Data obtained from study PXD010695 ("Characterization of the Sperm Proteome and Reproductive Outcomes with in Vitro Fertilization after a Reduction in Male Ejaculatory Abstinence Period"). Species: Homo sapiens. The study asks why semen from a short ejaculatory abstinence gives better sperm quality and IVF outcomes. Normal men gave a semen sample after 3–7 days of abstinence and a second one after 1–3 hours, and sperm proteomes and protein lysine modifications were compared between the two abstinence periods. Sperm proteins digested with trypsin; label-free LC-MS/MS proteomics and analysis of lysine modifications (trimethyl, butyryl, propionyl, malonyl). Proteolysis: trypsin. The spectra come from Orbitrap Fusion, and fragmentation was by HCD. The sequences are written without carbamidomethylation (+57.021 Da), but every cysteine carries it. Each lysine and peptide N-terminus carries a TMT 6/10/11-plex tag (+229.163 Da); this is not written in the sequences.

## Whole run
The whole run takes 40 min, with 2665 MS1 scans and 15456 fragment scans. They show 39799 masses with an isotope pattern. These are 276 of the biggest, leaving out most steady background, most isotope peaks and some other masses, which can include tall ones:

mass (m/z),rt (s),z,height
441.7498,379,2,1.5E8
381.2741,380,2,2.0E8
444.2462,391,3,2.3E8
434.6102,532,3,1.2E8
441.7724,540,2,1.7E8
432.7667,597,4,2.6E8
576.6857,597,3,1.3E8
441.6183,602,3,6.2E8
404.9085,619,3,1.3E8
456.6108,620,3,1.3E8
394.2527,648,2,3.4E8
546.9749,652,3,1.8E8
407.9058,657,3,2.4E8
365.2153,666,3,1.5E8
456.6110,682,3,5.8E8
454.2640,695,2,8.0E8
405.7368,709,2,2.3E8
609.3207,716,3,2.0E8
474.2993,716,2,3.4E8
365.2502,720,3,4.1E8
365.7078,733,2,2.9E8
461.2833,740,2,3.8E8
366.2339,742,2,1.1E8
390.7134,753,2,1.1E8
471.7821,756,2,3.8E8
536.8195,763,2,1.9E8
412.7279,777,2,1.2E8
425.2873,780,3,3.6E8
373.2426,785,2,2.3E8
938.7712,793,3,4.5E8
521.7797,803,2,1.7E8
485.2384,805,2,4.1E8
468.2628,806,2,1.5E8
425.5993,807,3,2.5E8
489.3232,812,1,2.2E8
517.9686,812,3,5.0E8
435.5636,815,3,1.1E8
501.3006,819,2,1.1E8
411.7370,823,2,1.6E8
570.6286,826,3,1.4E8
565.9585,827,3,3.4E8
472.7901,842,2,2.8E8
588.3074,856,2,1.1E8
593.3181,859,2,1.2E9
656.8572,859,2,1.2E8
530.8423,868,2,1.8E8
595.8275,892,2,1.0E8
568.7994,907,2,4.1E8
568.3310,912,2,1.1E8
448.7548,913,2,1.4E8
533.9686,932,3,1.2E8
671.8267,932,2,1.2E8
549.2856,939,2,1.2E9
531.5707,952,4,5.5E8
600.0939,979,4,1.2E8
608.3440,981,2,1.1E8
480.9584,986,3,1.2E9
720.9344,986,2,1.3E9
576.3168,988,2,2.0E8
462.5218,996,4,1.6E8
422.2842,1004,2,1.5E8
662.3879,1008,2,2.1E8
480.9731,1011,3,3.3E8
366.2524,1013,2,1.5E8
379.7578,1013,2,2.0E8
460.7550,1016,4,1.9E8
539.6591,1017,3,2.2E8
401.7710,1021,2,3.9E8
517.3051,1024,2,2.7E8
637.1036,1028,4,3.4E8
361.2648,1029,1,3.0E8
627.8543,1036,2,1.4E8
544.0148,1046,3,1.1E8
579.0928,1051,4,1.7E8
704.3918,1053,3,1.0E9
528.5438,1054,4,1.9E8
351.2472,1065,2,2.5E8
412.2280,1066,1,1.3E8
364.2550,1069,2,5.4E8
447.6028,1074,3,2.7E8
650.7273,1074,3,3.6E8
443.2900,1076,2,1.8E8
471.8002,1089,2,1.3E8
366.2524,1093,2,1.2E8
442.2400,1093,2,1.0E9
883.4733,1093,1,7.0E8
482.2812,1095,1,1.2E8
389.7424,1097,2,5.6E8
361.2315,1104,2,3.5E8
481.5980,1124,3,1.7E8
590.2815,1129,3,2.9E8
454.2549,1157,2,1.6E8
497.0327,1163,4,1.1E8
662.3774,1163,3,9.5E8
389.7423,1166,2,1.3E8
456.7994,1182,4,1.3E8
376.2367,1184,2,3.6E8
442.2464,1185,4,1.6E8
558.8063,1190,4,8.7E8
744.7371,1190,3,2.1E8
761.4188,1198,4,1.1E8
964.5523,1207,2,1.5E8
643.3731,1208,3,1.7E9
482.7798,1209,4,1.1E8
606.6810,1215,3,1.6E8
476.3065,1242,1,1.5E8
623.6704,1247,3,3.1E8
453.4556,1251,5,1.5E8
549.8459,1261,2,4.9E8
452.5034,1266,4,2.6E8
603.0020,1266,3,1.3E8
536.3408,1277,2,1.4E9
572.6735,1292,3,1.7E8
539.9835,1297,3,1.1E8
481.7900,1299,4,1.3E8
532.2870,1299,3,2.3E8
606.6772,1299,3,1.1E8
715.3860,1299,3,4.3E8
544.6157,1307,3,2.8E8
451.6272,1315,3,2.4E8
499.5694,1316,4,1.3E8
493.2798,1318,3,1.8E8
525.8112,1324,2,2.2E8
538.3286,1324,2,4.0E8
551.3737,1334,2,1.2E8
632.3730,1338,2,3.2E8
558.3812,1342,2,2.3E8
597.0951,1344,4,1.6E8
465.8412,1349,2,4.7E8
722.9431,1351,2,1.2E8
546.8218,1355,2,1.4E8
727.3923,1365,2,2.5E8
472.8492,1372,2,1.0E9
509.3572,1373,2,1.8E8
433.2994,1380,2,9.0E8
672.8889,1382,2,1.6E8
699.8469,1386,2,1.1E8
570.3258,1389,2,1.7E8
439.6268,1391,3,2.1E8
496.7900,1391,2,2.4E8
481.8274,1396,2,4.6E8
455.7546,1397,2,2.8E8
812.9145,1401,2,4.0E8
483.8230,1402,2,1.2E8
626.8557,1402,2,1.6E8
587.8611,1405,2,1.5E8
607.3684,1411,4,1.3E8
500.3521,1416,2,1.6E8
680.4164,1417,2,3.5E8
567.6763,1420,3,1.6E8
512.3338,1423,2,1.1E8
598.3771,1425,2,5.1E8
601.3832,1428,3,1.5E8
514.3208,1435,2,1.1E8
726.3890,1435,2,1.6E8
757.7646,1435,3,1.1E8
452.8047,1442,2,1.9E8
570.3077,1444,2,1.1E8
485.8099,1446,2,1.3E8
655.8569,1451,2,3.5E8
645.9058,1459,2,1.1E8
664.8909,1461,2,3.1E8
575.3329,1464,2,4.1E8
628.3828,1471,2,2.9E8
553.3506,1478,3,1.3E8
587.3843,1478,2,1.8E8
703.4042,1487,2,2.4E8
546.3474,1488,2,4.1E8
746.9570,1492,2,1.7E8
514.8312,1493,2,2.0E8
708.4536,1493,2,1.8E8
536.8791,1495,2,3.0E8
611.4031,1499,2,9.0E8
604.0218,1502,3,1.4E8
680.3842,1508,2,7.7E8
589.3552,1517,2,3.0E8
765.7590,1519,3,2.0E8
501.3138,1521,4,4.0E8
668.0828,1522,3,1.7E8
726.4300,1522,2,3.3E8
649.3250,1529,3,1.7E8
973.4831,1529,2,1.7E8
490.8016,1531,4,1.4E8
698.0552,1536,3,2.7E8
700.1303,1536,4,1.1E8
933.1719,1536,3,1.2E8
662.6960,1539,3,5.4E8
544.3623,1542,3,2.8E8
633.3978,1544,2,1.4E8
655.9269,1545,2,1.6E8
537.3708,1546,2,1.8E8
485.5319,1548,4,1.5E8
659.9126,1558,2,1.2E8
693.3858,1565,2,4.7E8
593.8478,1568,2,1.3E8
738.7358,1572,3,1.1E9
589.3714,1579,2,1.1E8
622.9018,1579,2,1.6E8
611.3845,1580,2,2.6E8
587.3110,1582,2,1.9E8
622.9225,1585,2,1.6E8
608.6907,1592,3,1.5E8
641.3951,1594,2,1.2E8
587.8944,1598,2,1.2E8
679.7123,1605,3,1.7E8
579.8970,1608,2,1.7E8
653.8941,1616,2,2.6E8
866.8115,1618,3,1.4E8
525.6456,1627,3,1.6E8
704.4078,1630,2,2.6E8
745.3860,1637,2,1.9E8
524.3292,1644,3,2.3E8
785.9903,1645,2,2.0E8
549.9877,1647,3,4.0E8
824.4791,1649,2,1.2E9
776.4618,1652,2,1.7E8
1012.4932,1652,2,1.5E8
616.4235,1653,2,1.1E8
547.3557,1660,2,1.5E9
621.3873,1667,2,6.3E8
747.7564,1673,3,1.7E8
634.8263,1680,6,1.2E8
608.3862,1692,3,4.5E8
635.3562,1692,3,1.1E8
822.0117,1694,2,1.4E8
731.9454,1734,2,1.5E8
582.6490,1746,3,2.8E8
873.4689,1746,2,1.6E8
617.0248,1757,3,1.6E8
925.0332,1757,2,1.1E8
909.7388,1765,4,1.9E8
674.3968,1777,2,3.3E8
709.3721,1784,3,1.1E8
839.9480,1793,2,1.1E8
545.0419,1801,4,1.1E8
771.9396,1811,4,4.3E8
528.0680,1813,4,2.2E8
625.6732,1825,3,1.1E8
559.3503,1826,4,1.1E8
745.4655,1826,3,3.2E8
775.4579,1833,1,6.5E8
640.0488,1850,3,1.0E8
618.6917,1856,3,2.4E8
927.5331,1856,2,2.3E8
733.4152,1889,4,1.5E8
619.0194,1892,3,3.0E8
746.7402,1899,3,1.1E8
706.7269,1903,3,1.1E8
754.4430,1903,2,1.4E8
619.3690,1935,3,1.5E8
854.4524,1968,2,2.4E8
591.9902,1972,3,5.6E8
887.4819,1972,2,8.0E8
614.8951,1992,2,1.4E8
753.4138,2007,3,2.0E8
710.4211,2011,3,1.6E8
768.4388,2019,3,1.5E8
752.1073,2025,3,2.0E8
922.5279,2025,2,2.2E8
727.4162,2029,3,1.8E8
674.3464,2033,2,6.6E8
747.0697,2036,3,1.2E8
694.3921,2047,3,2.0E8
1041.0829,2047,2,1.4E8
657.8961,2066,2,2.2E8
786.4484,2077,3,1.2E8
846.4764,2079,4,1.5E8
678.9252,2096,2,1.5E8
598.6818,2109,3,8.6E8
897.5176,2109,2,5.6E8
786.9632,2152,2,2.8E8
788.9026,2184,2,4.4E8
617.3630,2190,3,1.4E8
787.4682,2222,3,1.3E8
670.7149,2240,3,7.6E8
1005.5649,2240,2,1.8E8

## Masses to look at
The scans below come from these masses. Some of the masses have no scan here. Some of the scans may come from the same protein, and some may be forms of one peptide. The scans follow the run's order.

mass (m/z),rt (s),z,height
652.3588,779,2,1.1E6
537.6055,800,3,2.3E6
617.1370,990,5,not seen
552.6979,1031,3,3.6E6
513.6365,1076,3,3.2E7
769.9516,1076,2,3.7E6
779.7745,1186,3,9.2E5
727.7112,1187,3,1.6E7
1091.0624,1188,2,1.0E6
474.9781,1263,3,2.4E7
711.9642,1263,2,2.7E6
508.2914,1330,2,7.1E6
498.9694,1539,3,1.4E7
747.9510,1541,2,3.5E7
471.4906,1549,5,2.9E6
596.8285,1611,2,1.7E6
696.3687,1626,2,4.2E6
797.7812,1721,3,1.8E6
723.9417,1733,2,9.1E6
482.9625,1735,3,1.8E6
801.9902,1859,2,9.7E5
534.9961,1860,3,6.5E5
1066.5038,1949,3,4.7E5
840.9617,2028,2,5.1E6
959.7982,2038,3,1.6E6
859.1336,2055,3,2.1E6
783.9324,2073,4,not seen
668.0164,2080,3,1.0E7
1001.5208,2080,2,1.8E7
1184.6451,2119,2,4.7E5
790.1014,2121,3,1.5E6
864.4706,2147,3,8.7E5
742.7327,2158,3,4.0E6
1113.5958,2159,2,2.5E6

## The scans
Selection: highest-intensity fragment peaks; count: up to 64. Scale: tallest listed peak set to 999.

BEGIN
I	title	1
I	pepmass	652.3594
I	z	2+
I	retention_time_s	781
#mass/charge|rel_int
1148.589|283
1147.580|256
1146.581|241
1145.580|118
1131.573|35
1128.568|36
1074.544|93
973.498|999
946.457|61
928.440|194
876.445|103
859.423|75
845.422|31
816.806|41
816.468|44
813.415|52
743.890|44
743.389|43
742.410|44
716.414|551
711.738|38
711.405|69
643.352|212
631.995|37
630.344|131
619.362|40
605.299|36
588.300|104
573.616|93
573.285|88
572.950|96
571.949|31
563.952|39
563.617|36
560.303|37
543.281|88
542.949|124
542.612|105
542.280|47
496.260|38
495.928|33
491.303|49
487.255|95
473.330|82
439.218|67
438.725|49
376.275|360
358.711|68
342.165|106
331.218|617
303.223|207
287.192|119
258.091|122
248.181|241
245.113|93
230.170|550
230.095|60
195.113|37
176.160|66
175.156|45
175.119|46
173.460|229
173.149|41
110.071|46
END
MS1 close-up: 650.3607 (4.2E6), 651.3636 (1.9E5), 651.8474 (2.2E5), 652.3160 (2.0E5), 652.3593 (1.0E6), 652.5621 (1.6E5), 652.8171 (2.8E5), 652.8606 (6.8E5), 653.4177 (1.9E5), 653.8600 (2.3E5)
Assignments: 230.095 = PC-CO internal, 230.170 = tag ion, 258.091 = PC internal, 303.223 = a1, 331.218 = b1, 358.711 = y4++, 376.275 = y1, 438.725 = y5++, 487.255 = y6++, 491.303 = y2, 560.303 = a3, 588.300 = b3, 619.362 = y3, 643.352 = p-H2O++, 716.414 = y4, 813.415 = b5, 859.423 = y5-NH3, 876.445 = y5, 928.440 = b6, 973.498 = y6
Suggested sequence: TPCPQDK - 99%

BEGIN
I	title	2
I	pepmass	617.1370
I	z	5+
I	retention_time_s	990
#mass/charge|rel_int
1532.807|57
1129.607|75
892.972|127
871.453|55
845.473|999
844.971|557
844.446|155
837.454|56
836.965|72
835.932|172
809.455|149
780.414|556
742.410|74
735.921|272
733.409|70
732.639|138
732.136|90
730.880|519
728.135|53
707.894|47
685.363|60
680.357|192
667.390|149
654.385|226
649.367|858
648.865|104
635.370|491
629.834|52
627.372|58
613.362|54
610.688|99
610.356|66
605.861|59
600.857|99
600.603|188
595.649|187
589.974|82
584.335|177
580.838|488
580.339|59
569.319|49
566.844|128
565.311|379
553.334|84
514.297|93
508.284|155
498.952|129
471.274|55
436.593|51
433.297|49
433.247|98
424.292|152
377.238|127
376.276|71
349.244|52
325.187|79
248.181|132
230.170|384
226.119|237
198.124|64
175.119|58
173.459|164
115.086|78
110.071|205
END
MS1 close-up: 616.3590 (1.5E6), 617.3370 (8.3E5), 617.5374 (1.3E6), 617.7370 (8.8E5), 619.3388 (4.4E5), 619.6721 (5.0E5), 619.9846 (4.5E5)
Assignments: 110.071 = Imm-H, 175.119 = y1, 230.170 = tag ion, 325.187 = PQV internal, 433.247 = b8+++, 508.284 = b10+++, 565.311 = y7++, 580.838 = b7++, 595.649 = y13+++, 629.834 = y8++, 649.367 = b8++, 680.357 = y9++, 730.880 = y10++, 780.414 = y11++, 835.932 = y12-NH3++, 844.446 = y12++, 892.972 = y13++, 1129.607 = y7
Suggested sequence: SQATKGEHPQVTTEPCGPWKR - 90%

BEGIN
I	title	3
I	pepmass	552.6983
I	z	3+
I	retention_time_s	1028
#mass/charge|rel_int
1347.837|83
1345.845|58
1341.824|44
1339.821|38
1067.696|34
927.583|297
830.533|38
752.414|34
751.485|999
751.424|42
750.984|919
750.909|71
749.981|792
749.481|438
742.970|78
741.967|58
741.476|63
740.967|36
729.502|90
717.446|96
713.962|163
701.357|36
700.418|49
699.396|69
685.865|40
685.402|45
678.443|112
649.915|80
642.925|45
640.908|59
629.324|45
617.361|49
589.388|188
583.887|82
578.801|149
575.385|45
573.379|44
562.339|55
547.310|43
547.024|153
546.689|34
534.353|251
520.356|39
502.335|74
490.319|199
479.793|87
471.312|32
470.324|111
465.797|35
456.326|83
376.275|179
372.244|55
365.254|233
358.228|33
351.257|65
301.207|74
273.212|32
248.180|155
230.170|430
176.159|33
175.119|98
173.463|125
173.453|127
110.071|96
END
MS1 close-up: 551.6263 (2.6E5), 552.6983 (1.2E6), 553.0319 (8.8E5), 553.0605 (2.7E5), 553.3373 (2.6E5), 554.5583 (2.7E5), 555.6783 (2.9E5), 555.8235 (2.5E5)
Assignments: 230.170 = tag ion, 273.212 = a1, 301.207 = b1, 365.254 = b3++, 372.244 = b2, 376.275 = y1, 470.324 = b5++, 490.319 = y2, 534.353 = b6++, 546.689 = p-H2O+++, 547.024 = p-NH3+++, 583.887 = b7++, 589.388 = y3, 640.908 = b8++, 642.925 = y7++, 678.443 = y8++, 700.418 = y4-NH3, 717.446 = y4, 729.502 = b3, 830.533 = y5, 927.583 = y6, 1067.696 = b6
Suggested sequence: AAKPLQVNK - 99%

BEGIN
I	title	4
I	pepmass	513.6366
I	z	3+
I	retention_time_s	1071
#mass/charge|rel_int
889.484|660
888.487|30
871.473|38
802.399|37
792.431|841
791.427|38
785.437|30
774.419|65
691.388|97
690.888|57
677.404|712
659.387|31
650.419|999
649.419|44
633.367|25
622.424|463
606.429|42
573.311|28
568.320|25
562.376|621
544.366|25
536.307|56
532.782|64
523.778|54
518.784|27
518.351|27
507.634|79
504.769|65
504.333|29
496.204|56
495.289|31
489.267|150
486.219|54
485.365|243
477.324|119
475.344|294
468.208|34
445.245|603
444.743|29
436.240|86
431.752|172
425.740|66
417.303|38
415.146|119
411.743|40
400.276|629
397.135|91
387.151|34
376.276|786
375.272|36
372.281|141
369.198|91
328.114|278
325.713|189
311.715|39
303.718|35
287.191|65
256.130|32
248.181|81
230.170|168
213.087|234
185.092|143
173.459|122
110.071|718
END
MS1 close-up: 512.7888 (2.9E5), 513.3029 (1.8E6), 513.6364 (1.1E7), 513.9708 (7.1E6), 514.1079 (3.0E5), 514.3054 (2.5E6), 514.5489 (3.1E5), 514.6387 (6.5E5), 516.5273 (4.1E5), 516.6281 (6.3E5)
Assignments: 110.071 = Imm-H, 185.092 = PD-CO internal, 213.087 = PD internal, 230.170 = tag ion, 287.191 = b1, 325.713 = b4++, 328.114 = PDD internal, 372.281 = a2, 376.276 = y1, 400.276 = b2, 415.146 = PDDS internal, 431.752 = b6++, 436.240 = y6-H2O++, 445.245 = y6++, 475.344 = y2, 485.365 = a3, 489.267 = b7++, 504.769 = y7-H2O++, 507.634 = p-H2O+++, 523.778 = b8-H2O++, 532.782 = b8++, 544.366 = y3-H2O, 562.376 = y3, 573.311 = b9-H2O++, 622.424 = a4, 650.419 = b4, 659.387 = y4-H2O, 677.404 = y4, 774.419 = y5-H2O, 792.431 = y5, 871.473 = y6-H2O, 889.484 = y6
Suggested sequence: GLIHPDDSVK - 99%

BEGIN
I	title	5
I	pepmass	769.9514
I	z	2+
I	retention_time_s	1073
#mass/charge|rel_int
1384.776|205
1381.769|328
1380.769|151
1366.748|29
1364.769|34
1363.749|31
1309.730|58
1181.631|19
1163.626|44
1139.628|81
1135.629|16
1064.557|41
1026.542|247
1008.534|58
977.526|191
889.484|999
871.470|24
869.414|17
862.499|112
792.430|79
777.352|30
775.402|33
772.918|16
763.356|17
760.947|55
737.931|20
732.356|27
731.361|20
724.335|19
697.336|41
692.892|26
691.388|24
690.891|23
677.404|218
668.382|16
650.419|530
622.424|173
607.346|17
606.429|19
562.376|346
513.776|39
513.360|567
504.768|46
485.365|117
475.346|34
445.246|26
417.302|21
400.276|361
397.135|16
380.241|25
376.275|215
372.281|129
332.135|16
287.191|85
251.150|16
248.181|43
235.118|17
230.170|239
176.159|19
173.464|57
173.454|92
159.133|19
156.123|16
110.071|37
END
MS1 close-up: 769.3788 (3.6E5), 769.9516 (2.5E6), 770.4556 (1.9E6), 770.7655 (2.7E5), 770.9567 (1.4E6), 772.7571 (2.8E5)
The same neutral mass as scan 4, in a different charge state and at about the same time. The peaks in common include scan 4's b4, y1, y2, y3, y4, y5, y6 and y6++.
Assignments: 110.071 = Imm-H, 230.170 = tag ion, 235.118 = HP internal, 251.150 = IH internal, 287.191 = b1, 372.281 = a2, 376.275 = y1, 400.276 = b2, 445.246 = y6++, 475.346 = y2, 485.365 = a3, 504.768 = y7-H2O++, 513.360 = b3, 513.776 = y7++, 562.376 = y3, 622.424 = a4, 650.419 = b4, 677.404 = y4, 760.947 = p-H2O++, 775.402 = y5-NH3, 792.430 = y5, 862.499 = b6, 871.470 = y6-H2O, 889.484 = y6, 977.526 = b7, 1008.534 = y7-H2O, 1026.542 = y7, 1064.557 = b8, 1135.629 = a9, 1139.628 = y8, 1163.626 = b9
Suggested sequence: GLIHPDDSVK - 99%

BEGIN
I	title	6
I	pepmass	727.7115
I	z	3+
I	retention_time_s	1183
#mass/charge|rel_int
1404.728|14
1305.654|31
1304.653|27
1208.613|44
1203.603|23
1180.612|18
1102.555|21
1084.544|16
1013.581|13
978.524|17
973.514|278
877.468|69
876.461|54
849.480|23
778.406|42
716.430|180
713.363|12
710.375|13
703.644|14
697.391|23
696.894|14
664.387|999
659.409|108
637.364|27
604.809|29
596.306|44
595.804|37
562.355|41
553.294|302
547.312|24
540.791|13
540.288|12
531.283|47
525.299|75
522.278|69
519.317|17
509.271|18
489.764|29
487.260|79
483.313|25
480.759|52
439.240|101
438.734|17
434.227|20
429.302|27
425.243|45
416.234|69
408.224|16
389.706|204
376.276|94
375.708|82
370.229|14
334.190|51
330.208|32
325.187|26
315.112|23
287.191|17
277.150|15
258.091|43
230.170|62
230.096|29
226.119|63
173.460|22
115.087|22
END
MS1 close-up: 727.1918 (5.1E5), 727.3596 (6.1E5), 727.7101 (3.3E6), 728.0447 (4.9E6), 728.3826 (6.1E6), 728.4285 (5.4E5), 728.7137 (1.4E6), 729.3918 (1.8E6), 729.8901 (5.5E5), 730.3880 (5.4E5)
Assignments: 226.119 = PQ internal, 230.096 = PC-CO internal, 230.170 = tag ion, 258.091 = PC internal, 277.150 = b3++, 287.191 = b1, 315.112 = PCG internal, 325.187 = PQV internal, 330.208 = y3++, 376.276 = y1, 389.706 = b5++, 416.234 = b2, 438.734 = y5++, 439.240 = b6++, 480.759 = b7-H2O++, 487.260 = y6++, 489.764 = b7++, 525.299 = a3, 531.283 = b8-H2O++, 540.288 = b8++, 540.791 = b8++ isotope, 553.294 = b3, 562.355 = y2, 595.804 = b9-H2O++, 596.306 = b9-H2O++ isotope, 604.809 = b9++, 659.409 = y3, 716.430 = y4, 778.406 = b5, 849.480 = a6, 876.461 = y5, 877.468 = b6, 973.514 = y6, 978.524 = b7, 1084.544 = y7-H2O, 1102.555 = y7, 1180.612 = a9, 1203.603 = y8, 1208.613 = b9, 1304.653 = y9, 1305.654 = b10
Suggested sequence: GEHPQVTTEPCGPWK - 99%

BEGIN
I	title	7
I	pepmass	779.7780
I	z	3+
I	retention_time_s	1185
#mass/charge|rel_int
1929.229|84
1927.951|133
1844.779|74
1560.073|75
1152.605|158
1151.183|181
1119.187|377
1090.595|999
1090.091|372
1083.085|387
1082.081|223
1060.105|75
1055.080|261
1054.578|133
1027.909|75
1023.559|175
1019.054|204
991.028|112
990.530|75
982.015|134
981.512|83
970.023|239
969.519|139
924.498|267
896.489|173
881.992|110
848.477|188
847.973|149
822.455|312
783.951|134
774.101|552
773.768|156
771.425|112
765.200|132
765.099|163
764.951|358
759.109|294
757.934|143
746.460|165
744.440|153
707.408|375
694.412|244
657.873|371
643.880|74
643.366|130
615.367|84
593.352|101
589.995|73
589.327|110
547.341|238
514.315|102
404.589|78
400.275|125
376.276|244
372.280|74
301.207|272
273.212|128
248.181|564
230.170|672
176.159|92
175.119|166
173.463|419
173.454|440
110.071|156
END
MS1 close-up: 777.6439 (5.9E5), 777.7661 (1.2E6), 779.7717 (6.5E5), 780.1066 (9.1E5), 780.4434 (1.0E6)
Assignments: 230.170 = tag ion, 273.212 = a1, 301.207 = b1, 372.280 = a2, 376.276 = y1, 400.275 = b2, 514.315 = b3, 547.341 = y3, 593.352 = b7++, 615.367 = a4, 643.366 = b4, 657.873 = b8++, 694.412 = y4, 707.408 = b9++, 757.934 = b10++, 771.425 = b5, 773.768 = p-H2O+++, 774.101 = p-NH3+++, 783.951 = y10++, 822.455 = b11++, 847.973 = y11++, 848.477 = y11++ isotope, 924.498 = y6, 969.519 = y13++, 970.023 = y13++ isotope, 981.512 = b14++, 982.015 = b14++ isotope, 1019.054 = y14++, 1023.559 = y7, 1152.605 = y8
Suggested sequence: AVNEQGKEVTEFGNK - 90%

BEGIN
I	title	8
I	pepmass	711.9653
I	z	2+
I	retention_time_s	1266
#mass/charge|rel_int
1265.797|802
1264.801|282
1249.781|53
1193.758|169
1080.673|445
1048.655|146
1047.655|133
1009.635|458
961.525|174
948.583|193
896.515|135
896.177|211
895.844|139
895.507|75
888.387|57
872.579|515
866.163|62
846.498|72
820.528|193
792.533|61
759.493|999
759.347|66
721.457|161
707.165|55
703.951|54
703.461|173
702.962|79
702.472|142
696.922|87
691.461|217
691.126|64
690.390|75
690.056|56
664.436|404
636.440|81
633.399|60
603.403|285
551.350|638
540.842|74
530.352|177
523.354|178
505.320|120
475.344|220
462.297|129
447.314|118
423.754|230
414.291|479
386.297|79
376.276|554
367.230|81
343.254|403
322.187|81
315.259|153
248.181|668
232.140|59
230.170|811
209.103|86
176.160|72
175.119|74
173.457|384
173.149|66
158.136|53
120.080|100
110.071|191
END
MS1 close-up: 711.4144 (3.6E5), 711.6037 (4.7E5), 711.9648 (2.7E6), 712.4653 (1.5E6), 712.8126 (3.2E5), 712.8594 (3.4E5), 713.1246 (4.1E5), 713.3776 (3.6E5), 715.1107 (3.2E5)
Assignments: 110.071 = Imm-H, 209.103 = AH internal, 230.170 = tag ion, 315.259 = a1, 322.187 = AHL internal, 343.254 = b1, 376.276 = y1, 386.297 = a2, 414.291 = b2, 475.344 = y2, 505.320 = y7++, 523.354 = a3, 540.842 = y8++, 551.350 = b3, 603.403 = y3, 636.440 = a4, 664.436 = b4, 702.472 = y4, 702.962 = p-H2O++, 721.457 = b5, 759.493 = y5, 792.533 = a6, 820.528 = b6, 872.579 = y6, 948.583 = b7, 1009.635 = y7, 1047.655 = b8, 1048.655 = b8 isotope, 1080.673 = y8
Suggested sequence: LAHLGVQVK - 99%

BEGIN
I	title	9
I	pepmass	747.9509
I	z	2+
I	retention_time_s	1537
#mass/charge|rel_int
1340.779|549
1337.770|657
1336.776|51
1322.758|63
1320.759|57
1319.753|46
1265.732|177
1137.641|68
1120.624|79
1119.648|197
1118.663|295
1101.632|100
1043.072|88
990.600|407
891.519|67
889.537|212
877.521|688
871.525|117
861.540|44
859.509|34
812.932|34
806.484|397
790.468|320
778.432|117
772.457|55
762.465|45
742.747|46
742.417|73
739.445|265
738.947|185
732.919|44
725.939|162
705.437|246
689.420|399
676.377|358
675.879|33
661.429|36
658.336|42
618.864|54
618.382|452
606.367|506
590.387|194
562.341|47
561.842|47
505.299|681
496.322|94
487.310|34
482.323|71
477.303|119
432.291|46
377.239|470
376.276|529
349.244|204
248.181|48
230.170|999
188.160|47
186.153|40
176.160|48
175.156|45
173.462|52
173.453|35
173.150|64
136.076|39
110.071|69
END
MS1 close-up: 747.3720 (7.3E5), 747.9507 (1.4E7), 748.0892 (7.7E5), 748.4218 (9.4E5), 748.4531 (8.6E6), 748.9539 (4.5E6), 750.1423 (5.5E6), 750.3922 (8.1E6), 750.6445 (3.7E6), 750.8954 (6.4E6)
Assignments: 230.170 = tag ion, 349.244 = a1, 376.276 = y1, 377.239 = b1, 477.303 = a2, 487.310 = y2-H2O, 505.299 = b2, 590.387 = a3, 606.367 = y3, 618.382 = b3, 661.429 = a4, 689.420 = b4, 705.437 = y4, 738.947 = p-H2O++, 739.445 = p-NH3++, 772.457 = b5-H2O, 790.468 = b5, 806.484 = y5, 859.509 = y6-H2O, 861.540 = a6, 871.525 = b6-H2O, 877.521 = y6, 889.537 = b6, 1118.663 = y8
Suggested sequence: FQIATVTEK - 99%

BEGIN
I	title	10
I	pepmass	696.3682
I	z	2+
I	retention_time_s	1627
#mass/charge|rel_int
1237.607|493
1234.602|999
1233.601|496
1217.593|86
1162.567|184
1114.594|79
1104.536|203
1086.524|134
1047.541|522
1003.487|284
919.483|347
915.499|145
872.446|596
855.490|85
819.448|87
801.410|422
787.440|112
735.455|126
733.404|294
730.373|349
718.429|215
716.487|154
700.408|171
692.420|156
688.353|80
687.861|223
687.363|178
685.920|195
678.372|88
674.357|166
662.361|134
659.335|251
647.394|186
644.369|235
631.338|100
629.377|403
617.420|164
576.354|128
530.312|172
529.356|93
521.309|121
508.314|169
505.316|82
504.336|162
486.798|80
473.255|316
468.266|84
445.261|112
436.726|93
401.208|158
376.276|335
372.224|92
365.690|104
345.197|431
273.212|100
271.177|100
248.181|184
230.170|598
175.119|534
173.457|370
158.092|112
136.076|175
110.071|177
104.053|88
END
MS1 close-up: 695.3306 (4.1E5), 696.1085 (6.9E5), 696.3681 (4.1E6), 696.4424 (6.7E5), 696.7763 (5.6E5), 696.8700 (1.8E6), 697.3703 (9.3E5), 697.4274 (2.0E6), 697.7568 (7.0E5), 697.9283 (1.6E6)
Assignments: 104.053 = Imm-M, 158.092 = y1-NH3, 175.119 = y1, 230.170 = tag ion, 271.177 = y2-NH3, 345.197 = b1, 372.224 = y3-NH3, 445.261 = a2, 473.255 = b2, 631.338 = a3, 659.335 = b3, 662.361 = y6, 687.363 = p-H2O++, 687.861 = p-NH3++, 730.373 = b4, 733.404 = y7, 801.410 = b5, 872.446 = b6, 919.483 = y8, 1003.487 = b7, 1047.541 = y9, 1086.524 = b8-H2O, 1104.536 = b8
Suggested sequence: DQWAAAMTLR - 99%

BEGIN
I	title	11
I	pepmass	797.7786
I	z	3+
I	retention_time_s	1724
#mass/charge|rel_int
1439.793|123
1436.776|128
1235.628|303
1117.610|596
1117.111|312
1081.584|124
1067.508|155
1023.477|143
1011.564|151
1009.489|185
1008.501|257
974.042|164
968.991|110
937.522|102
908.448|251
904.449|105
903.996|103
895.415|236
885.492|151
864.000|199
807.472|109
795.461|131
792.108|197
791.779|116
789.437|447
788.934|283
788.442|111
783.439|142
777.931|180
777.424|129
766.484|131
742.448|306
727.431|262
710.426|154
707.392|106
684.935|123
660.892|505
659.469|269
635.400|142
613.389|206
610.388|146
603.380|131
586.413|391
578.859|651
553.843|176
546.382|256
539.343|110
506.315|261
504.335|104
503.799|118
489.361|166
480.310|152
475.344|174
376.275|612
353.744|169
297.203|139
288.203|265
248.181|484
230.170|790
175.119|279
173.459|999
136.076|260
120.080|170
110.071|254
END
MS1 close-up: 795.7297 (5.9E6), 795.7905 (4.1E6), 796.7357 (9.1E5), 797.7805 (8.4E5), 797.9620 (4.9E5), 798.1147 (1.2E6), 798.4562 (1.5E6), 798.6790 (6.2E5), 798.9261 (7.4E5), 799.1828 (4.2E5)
Assignments: 120.080 = Imm-F, 175.119 = y1, 230.170 = tag ion, 288.203 = y2, 578.859 = b6++, 635.400 = b7++, 684.935 = b8++, 742.448 = b9++, 791.779 = p-H2O+++, 792.108 = p-NH3+++, 864.000 = b11++, 903.996 = y13++, 908.448 = y7, 937.522 = b12++, 1023.477 = y8, 1235.628 = y10
Suggested sequence: NQIKVDLVDENFTELR - 99%

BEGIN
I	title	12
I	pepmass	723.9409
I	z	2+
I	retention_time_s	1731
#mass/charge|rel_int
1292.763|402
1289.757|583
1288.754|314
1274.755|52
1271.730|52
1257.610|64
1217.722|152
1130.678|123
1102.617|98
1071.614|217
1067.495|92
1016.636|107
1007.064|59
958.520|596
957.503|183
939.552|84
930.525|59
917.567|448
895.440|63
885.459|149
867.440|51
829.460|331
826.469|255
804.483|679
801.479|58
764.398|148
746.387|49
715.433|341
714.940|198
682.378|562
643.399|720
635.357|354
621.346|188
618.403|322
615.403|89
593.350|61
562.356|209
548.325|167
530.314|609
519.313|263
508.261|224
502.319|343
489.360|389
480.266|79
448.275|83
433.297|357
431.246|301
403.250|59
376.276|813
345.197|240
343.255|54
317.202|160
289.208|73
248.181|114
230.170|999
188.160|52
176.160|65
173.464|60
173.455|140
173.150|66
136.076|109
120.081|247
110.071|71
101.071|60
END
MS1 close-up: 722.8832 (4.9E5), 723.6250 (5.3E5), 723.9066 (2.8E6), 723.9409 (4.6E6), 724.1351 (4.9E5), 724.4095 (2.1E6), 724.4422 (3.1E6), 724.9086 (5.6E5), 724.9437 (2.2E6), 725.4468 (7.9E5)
Assignments: 230.170 = tag ion, 289.208 = a1, 317.202 = b1, 376.276 = y1, 403.250 = a2, 431.246 = b2, 489.360 = y2, 502.319 = a3, 530.314 = b3, 615.403 = a4, 618.403 = y3, 643.399 = b4, 714.940 = p-H2O++, 715.433 = p-NH3++, 804.483 = y4, 917.567 = y5, 930.525 = a6, 958.520 = b6, 1016.636 = y6, 1071.614 = b7, 1130.678 = y7
Suggested sequence: SNVIWEIK - 99%

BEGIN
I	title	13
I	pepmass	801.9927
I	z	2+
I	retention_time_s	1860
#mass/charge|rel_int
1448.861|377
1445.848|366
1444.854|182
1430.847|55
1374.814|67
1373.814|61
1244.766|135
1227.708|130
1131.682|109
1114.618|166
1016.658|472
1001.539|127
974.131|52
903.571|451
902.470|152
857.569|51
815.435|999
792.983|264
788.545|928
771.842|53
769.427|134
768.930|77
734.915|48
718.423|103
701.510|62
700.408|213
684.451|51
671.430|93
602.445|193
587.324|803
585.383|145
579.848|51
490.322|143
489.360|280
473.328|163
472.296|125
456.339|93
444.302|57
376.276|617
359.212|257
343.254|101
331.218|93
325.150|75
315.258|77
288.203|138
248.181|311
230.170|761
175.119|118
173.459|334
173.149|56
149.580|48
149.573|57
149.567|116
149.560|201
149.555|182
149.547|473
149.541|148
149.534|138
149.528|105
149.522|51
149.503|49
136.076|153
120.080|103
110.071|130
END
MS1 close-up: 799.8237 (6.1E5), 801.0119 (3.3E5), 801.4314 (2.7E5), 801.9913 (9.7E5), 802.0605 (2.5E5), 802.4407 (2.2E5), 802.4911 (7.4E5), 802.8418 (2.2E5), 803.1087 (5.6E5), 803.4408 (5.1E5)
Assignments: 230.170 = tag ion, 331.218 = a1, 359.212 = b1, 376.276 = y1, 444.302 = a2, 472.296 = b2, 489.360 = y2, 587.324 = b3, 602.445 = y3, 700.408 = b4, 701.510 = y4, 788.545 = y5, 792.983 = p-H2O++, 815.435 = b5, 902.470 = b6, 903.571 = y6, 1001.539 = b7, 1016.658 = y7, 1114.618 = b8, 1131.682 = y8, 1227.708 = b9, 1244.766 = y9
Suggested sequence: ELDLN[+0.9840]SVLLK - 99%

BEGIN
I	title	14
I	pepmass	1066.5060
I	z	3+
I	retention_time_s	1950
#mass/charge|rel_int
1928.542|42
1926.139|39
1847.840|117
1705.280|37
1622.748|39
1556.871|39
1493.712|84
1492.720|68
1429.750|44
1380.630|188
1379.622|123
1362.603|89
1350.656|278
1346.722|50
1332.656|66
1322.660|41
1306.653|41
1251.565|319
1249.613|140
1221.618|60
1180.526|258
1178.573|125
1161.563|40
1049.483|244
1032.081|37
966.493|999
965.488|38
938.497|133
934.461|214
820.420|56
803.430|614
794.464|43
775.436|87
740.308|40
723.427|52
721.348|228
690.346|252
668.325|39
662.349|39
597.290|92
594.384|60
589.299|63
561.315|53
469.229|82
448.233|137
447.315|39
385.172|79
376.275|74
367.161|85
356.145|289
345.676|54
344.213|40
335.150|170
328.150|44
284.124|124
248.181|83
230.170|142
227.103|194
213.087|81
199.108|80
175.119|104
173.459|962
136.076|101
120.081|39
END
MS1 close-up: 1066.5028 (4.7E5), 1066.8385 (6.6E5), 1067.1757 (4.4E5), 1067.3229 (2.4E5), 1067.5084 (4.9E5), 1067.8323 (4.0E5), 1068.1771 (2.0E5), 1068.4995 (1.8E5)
Assignments: 136.076 = Imm-Y, 175.119 = y1, 199.108 = TP internal, 213.087 = PD internal, 227.103 = PE internal, 230.170 = tag ion, 284.124 = PDA internal, 328.150 = TPE internal, 335.150 = y2, 344.213 = b1, 356.145 = PEE internal, 385.172 = PDAT internal, 448.233 = y3, 469.229 = PEEL internal, 561.315 = y4, 589.299 = b3, 597.290 = PEELQ internal, 662.349 = a4, 668.325 = PEELQA internal, 690.346 = b4, 721.348 = y5, 775.436 = a5, 803.430 = b5, 820.420 = y6, 934.461 = y7, 938.497 = a6, 966.493 = b6, 1049.483 = y8, 1178.573 = b8, 1180.526 = y9, 1221.618 = a9, 1249.613 = b9, 1251.565 = y10, 1322.660 = a10, 1332.656 = b10-H2O, 1350.656 = b10, 1362.603 = y11-NH3, 1379.622 = y11, 1380.630 = y11 isotope, 1492.720 = y12, 1493.712 = y12 isotope, 1847.840 = y15
Suggested sequence: NMNTLYPDATPEELQAMDNVCIICR - 99%

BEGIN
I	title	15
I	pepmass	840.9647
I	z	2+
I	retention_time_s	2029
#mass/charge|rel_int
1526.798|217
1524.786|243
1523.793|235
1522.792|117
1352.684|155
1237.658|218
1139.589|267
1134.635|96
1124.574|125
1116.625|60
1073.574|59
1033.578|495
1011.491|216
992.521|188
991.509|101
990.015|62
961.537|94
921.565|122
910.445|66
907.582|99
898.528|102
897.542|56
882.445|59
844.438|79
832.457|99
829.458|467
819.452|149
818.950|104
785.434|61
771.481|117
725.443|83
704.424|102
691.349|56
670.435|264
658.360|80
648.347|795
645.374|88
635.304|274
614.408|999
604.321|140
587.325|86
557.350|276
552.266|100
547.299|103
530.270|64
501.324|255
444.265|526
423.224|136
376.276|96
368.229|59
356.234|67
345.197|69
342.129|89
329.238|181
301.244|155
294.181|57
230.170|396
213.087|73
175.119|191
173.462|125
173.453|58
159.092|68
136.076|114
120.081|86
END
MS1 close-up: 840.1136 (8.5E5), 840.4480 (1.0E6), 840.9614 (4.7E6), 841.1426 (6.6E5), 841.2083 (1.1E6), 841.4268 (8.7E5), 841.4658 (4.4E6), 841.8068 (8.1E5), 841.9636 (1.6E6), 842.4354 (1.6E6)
Assignments: 120.081 = Imm-F, 175.119 = y1, 230.170 = tag ion, 301.244 = a1, 329.238 = b1, 444.265 = b2, 530.270 = y5-NH3, 547.299 = y5, 557.350 = b3, 648.347 = y6, 670.435 = b4, 771.481 = b5, 832.457 = p-NH3++, 910.445 = y8, 1011.491 = y9, 1033.578 = b7, 1116.625 = b8-H2O, 1124.574 = y10, 1134.635 = b8, 1237.658 = y11, 1352.684 = y12
Suggested sequence: VDLITFDTPFAGR - 99%

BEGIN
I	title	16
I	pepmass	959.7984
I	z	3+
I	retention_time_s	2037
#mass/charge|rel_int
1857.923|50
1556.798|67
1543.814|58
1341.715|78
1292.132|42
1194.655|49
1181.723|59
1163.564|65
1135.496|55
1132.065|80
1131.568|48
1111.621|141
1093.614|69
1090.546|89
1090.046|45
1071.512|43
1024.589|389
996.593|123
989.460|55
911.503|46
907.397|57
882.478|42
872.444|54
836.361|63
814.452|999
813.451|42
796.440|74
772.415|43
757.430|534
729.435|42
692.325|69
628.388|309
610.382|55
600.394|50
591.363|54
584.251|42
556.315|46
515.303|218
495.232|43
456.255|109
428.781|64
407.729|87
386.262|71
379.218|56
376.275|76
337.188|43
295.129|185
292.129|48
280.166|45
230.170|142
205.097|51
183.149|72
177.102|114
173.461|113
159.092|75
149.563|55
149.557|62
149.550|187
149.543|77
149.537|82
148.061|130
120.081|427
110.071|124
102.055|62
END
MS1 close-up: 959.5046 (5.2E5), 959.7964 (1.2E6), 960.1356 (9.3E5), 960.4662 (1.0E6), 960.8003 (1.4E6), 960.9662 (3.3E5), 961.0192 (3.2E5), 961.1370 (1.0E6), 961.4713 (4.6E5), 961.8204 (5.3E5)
Assignments: 102.055 = Imm-E, 110.071 = Imm-H, 120.081 = Imm-F, 148.061 = y1, 159.092 = Imm-W, 177.102 = GF-CO internal, 205.097 = GF internal, 230.170 = tag ion, 292.129 = SGF internal, 295.129 = y2, 386.262 = b2, 515.303 = b3, 600.394 = a4, 610.382 = b4-H2O, 628.388 = b4, 729.435 = a5, 757.430 = b5, 796.440 = b6-H2O, 814.452 = b6, 836.361 = y7, 907.397 = y8, 911.503 = b7, 996.593 = a8, 1024.589 = b8, 1071.512 = y10-CH4SO, 1090.046 = b18++, 1090.546 = b18++ isotope, 1093.614 = b9-H2O, 1111.621 = b9, 1163.564 = b19++, 1194.655 = b10-H2O, 1292.132 = b22++, 1341.715 = b11, 1556.798 = b13, 1857.923 = b15
Suggested sequence: GVEIEGPLSTETNWDIAHM[+15.9949]ISGFE - 99%

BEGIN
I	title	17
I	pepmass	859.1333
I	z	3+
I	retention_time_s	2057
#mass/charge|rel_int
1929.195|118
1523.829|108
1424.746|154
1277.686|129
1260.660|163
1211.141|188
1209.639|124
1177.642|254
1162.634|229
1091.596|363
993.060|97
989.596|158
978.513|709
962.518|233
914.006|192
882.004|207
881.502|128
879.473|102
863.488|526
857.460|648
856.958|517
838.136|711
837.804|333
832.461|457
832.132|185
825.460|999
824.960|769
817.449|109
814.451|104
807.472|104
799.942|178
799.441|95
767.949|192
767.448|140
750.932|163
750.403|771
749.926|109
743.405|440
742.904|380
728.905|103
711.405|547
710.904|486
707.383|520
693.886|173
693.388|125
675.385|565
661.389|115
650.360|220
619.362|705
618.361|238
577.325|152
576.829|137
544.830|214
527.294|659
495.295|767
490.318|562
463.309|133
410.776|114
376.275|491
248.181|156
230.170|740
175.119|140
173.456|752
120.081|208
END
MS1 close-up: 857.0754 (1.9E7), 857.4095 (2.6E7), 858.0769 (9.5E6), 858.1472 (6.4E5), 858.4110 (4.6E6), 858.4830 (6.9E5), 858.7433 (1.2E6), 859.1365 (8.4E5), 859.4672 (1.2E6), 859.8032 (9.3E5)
Assignments: 120.081 = Imm-F, 230.170 = tag ion, 376.275 = y1, 490.318 = y2, 527.294 = b5++, 576.829 = b6++, 619.362 = y3, 650.360 = b7++, 707.383 = b8++, 742.904 = b9++, 743.405 = b9++ isotope, 750.403 = y4, 799.441 = b10++, 799.942 = b10++ isotope, 837.804 = p-CH4SO+++, 838.136 = p-CH4SO+++ isotope, 856.958 = b11++, 857.460 = b11++ isotope, 863.488 = y5, 978.513 = y6, 1091.596 = y7, 1162.634 = y8
Suggested sequence: M[+15.9949]KGFDVFNALDLMENK - 99%

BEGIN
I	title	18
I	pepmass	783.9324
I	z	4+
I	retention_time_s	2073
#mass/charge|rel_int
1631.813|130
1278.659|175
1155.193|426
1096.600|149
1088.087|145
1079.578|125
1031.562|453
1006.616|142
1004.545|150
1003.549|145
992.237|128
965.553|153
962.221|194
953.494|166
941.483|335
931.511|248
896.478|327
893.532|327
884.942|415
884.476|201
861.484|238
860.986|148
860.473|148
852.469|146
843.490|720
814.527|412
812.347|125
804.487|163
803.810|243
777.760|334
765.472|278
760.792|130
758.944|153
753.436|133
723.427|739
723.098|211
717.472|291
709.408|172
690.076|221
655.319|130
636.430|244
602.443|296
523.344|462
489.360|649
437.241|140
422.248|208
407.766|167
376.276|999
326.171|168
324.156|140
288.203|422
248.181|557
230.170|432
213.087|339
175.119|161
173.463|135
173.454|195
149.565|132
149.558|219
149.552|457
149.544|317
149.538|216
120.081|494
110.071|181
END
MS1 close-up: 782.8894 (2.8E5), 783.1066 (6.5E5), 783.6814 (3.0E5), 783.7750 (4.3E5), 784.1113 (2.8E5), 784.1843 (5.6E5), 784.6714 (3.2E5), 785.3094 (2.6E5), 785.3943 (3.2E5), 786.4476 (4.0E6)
Assignments: 110.071 = Imm-H, 120.081 = Imm-F, 230.170 = tag ion, 324.156 = PPE internal, 326.171 = LPD internal, 376.276 = y1, 407.766 = y5++, 437.241 = IPPE internal, 489.360 = y2, 602.443 = y3, 717.472 = y4, 753.436 = b5, 814.527 = y5, 884.476 = b6, 884.942 = b13++, 941.483 = b14++, 1631.813 = b12
Suggested sequence: PLPDTMFCAQQIHIPPELPDILK with an M+1 precursor - 99%

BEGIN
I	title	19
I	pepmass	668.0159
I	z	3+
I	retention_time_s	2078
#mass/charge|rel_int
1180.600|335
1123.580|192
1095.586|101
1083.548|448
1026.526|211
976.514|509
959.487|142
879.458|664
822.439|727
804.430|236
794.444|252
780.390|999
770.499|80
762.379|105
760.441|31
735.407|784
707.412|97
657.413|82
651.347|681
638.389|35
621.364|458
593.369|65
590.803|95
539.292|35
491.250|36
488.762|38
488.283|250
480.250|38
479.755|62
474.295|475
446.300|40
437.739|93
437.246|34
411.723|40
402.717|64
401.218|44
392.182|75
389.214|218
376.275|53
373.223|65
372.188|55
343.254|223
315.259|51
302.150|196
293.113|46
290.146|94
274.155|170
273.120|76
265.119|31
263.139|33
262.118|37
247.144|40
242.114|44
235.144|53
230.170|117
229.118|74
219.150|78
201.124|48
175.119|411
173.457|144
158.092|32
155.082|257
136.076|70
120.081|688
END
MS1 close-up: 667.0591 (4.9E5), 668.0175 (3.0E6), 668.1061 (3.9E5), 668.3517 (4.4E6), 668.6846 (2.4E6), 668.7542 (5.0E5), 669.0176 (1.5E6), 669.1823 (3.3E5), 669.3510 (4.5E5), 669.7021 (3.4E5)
Assignments: 120.081 = Imm-F, 136.076 = Imm-Y, 155.082 = PG internal, 158.092 = y1-NH3, 175.119 = y1, 201.124 = VE-CO internal, 219.150 = FV-CO internal, 229.118 = VE internal, 230.170 = tag ion, 235.144 = YV-CO internal, 242.114 = SPG internal, 247.144 = FV internal, 262.118 = FN internal, 263.139 = YV internal, 265.119 = EY-CO internal, 273.120 = y2-NH3, 290.146 = y2, 293.113 = EY internal, 302.150 = PGF internal, 315.259 = a1, 343.254 = b1, 372.188 = y3-NH3, 389.214 = y3, 392.182 = VEY internal, 401.218 = PGFV internal, 446.300 = a2, 474.295 = b2, 488.283 = y4, 491.250 = VEYV internal, 590.803 = y10++, 593.369 = a3, 621.364 = b3, 651.347 = y5, 707.412 = a4, 735.407 = b4, 762.379 = y6-H2O, 780.390 = y6, 794.444 = a5, 804.430 = b5-H2O, 822.439 = b5, 879.458 = y7, 959.487 = b7-NH3, 976.514 = b7, 1026.526 = y8, 1083.548 = y9, 1095.586 = a8, 1123.580 = b8, 1180.600 = y10
Suggested sequence: LMFNSPGFVEYVVDR - 99%

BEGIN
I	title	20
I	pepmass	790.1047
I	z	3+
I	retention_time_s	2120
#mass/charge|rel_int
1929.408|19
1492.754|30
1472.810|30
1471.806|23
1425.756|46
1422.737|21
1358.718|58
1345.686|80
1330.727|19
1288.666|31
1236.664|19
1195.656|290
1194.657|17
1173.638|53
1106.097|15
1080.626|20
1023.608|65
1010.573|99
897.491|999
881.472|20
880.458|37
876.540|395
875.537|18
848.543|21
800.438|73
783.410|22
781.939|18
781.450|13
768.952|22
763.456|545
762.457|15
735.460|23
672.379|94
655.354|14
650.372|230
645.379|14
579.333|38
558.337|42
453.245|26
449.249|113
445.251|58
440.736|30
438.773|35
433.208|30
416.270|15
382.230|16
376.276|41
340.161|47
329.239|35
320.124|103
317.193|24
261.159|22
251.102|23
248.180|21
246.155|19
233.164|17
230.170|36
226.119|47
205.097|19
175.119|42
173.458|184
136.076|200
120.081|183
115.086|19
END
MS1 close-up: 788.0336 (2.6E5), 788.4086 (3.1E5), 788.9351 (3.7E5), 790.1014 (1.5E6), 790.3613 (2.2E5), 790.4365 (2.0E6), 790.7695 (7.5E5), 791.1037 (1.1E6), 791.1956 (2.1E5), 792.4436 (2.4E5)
Assignments: 120.081 = Imm-F, 136.076 = Imm-Y, 175.119 = y1, 205.097 = FG internal, 226.119 = PQ internal, 230.170 = tag ion, 233.164 = LF-CO internal, 246.155 = y2, 251.102 = SY internal, 261.159 = LF internal, 317.193 = y3, 320.124 = FGD internal, 329.239 = b1, 340.161 = PQN internal, 416.270 = b2, 433.208 = LFGD internal, 440.736 = y8-NH3++, 445.251 = y4, 449.249 = y8++, 453.245 = LPQN internal, 558.337 = y5, 579.333 = b3, 650.372 = b4, 655.354 = y6-NH3, 672.379 = y6, 735.460 = a5, 763.456 = b5, 783.410 = y7-NH3, 800.438 = y7, 848.543 = a6, 876.540 = b6, 880.458 = y8-NH3, 897.491 = y8, 1010.573 = y9, 1023.608 = b7, 1080.626 = b8, 1173.638 = y10, 1195.656 = b9, 1288.666 = y11, 1330.727 = a10, 1345.686 = y12, 1358.718 = b10, 1471.806 = b11, 1472.810 = b11 isotope, 1492.754 = y13
Suggested sequence: VSYALLFGDYLPQNIQAAR - 99%

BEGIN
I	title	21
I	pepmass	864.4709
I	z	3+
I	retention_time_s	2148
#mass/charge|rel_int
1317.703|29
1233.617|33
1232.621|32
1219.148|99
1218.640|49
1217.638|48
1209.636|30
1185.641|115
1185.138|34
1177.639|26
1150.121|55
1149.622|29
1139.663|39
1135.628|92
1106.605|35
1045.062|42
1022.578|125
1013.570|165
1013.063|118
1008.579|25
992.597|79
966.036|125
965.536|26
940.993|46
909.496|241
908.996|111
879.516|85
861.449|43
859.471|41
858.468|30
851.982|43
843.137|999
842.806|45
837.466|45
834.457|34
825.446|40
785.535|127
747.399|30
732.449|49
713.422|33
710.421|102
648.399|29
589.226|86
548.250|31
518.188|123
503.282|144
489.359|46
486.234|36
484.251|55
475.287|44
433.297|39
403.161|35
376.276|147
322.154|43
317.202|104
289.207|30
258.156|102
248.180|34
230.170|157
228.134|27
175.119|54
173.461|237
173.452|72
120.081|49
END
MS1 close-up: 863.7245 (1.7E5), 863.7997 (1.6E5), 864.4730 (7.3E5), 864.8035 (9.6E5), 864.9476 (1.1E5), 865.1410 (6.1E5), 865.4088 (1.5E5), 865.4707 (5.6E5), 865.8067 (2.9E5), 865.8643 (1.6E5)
Assignments: 120.081 = Imm-F, 175.119 = y1, 230.170 = tag ion, 258.156 = y2-CH4SO, 289.207 = a1, 317.202 = b1, 322.154 = y2, 475.287 = a2, 484.251 = y4-CH4SO, 503.282 = b2, 548.250 = y4, 710.421 = y6-CH4SO, 747.399 = b4, 825.446 = y7-CH4SO, 843.137 = p-CH4SO+++, 851.982 = b10++, 858.468 = p-H2O+++, 861.449 = b5, 909.496 = b11++, 966.036 = b12++, 1013.063 = y15-CH4SO++, 1013.570 = b13-H2O++, 1022.578 = b13++, 1045.062 = y15++, 1135.628 = b15++, 1232.621 = b8, 1233.617 = b8 isotope
Suggested sequence: SWPFNLEEIKDLLPEM[+15.9949]R - 99%

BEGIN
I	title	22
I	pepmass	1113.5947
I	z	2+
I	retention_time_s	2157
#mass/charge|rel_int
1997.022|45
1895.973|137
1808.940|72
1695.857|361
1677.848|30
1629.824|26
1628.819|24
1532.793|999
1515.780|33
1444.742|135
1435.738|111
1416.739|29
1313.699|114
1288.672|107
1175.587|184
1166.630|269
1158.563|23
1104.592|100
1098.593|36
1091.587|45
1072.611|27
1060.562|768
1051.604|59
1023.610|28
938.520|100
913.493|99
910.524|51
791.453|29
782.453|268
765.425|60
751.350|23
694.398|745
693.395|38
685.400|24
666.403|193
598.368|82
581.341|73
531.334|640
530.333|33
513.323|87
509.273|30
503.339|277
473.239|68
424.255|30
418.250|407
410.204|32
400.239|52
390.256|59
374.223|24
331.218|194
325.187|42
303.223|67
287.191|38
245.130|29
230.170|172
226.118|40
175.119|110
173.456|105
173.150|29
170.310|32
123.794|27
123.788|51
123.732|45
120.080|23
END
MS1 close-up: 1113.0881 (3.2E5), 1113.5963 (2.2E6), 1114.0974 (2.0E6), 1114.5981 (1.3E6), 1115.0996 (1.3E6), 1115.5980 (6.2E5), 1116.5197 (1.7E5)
Assignments: 120.080 = Imm-F, 175.119 = y1, 226.118 = PQ internal, 230.170 = tag ion, 245.130 = PF internal, 303.223 = a1, 325.187 = PQV internal, 331.218 = b1, 390.256 = a2, 400.239 = b2-H2O, 410.204 = PSPQ internal, 418.250 = b2, 424.255 = PQVV internal, 473.239 = PFLD internal, 503.339 = a3, 509.273 = PSPQV internal, 513.323 = b3-H2O, 531.334 = b3, 581.341 = y5-NH3, 598.368 = y5, 666.403 = a4, 685.400 = y6, 694.398 = b4, 751.350 = PFLDFM internal, 765.425 = y7-NH3, 782.453 = y7, 791.453 = b5, 910.524 = a6, 913.493 = y8, 938.520 = b6, 1023.610 = a7, 1051.604 = b7, 1060.562 = y9, 1104.592 = p-H2O++, 1158.563 = y10-NH3, 1166.630 = b8, 1175.587 = y10, 1288.672 = y11, 1313.699 = b9, 1416.739 = a10, 1435.738 = y12, 1444.742 = b10, 1515.780 = y13-NH3, 1532.793 = y13, 1628.819 = b12, 1629.824 = b12 isotope, 1677.848 = y14-H2O, 1695.857 = y14, 1808.940 = y15, 1895.973 = y16
Suggested sequence: TSIYPFLDFMPSPQVVR - 99%

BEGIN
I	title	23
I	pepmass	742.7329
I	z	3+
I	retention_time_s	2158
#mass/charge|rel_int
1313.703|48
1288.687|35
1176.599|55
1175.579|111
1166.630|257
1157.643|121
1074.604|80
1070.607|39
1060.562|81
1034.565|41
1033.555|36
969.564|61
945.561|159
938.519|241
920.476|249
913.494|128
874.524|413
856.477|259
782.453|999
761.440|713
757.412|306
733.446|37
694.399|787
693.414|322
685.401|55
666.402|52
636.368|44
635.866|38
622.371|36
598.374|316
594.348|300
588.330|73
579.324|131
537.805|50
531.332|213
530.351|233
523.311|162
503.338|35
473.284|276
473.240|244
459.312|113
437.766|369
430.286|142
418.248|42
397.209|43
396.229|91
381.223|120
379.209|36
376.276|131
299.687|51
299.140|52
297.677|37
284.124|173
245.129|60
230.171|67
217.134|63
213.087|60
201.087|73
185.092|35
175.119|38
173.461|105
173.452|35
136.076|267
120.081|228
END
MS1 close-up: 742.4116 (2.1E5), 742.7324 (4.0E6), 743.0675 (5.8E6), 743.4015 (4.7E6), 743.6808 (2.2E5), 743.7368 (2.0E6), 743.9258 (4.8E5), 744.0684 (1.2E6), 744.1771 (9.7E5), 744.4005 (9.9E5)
The same neutral mass as scan 22, in a different charge state and at about the same time. Shared peaks include scan 22's b9, y1, y5, y6, y7, y8, y9 and y10.
Assignments: 120.081 = Imm-F, 136.076 = Imm-Y, 175.119 = y1, 230.171 = tag ion, 299.687 = y5++, 418.248 = b2, 473.240 = PFLD internal, 503.338 = a3, 531.332 = b3, 598.374 = y5, 666.402 = a4, 685.401 = y6, 694.399 = b4, 782.453 = y7, 913.494 = y8, 938.519 = b6, 1060.562 = y9, 1166.630 = b8, 1175.579 = y10, 1313.703 = b9
Suggested sequence: TSIYPFLDFMPSPQVVR - 99%

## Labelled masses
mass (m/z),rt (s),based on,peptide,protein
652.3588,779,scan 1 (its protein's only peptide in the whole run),TPCPQDK,IQCK (rests on one peptide)
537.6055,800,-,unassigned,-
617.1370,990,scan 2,SQATKGEHPQVTTEPCGPWKR,TMEM89
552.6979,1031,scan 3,AAKPLQVNK,VRK3
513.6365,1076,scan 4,GLIHPDDSVK,PSMD5
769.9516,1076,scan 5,GLIHPDDSVK,PSMD5
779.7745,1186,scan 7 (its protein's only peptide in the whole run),AVNEQGKEVTEFGNK,PTGES2 (rests on one peptide)
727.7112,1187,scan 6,GEHPQVTTEPCGPWK,TMEM89
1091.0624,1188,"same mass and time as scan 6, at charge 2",GEHPQVTTEPCGPWK,TMEM89
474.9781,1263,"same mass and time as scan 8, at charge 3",LAHLGVQVK,RPN1
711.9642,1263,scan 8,LAHLGVQVK,RPN1
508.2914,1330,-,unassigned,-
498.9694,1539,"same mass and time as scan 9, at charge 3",FQIATVTEK,PSMB4
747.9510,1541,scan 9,FQIATVTEK,PSMB4
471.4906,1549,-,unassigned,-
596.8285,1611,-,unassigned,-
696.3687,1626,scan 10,DQWAAAMTLR,UBE2K
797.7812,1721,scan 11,NQIKVDLVDENFTELR,UBE2K
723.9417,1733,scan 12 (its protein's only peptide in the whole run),SNVIWEIK,LIFR (rests on one peptide)
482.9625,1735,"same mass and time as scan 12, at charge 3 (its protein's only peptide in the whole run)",SNVIWEIK,LIFR (rests on one peptide)
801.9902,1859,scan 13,ELDLN[+0.9840]SVLLK,RNASET2
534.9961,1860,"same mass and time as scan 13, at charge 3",ELDLN[+0.9840]SVLLK,RNASET2
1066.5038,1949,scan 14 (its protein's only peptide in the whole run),NMNTLYPDATPEELQAMDNVCIICR,SYVN1 (rests on one peptide)
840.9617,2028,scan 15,VDLITFDTPFAGR,BTD
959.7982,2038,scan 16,GVEIEGPLSTETNWDIAHM[+15.9949]ISGFE,PSMB4
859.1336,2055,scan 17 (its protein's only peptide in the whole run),M[+15.9949]KGFDVFNALDLMENK,NMT1 (rests on one peptide)
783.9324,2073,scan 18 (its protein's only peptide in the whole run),PLPDTMFCAQQIHIPPELPDILK with an M+1 precursor,ROPN1L (rests on one peptide)
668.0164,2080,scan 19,LMFNSPGFVEYVVDR,PSMD5
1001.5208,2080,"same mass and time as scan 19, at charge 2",LMFNSPGFVEYVVDR,PSMD5
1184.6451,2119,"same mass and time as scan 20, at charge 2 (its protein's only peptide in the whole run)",VSYALLFGDYLPQNIQAAR,SEL1L (rests on one peptide)
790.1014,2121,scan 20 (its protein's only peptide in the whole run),VSYALLFGDYLPQNIQAAR,SEL1L (rests on one peptide)
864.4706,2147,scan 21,SWPFNLEEIKDLLPEM[+15.9949]R,RNASET2
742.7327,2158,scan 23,TSIYPFLDFMPSPQVVR,BTD
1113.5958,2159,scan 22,TSIYPFLDFMPSPQVVR,BTD

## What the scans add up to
- Scans 2 and 6: 2 peptides of Transmembrane protein 89 (TMEM89, A2RUT3). These scans cover residues 92-112 of its 159 residues.
- Scans 4, 5 and 19: 2 peptides of 26S proteasome non-ATPase regulatory subunit 5 (PSMD5, Q16401). These scans cover residues 91-100 and 430-444 of its 504 residues.
- Scans 9 and 16: 2 peptides of Proteasome subunit beta type-4 (PSMB4, P28070). These scans cover residues 232-264 of its 264 residues.
- Scans 10 and 11: 2 peptides of Ubiquitin-conjugating enzyme E2 K (UBE2K, P61086). These scans cover residues 25-40 and 98-107 of its 200 residues.
- Scans 13 and 21: 2 peptides of Ribonuclease T2 (RNASET2, O00584). These scans cover residues 78-94 and 144-153 of its 256 residues.
- Scans 15, 22 and 23: 2 peptides of Biotinidase (BTD, P43251). These scans cover residues 123-139 and 227-239 of its 543 residues.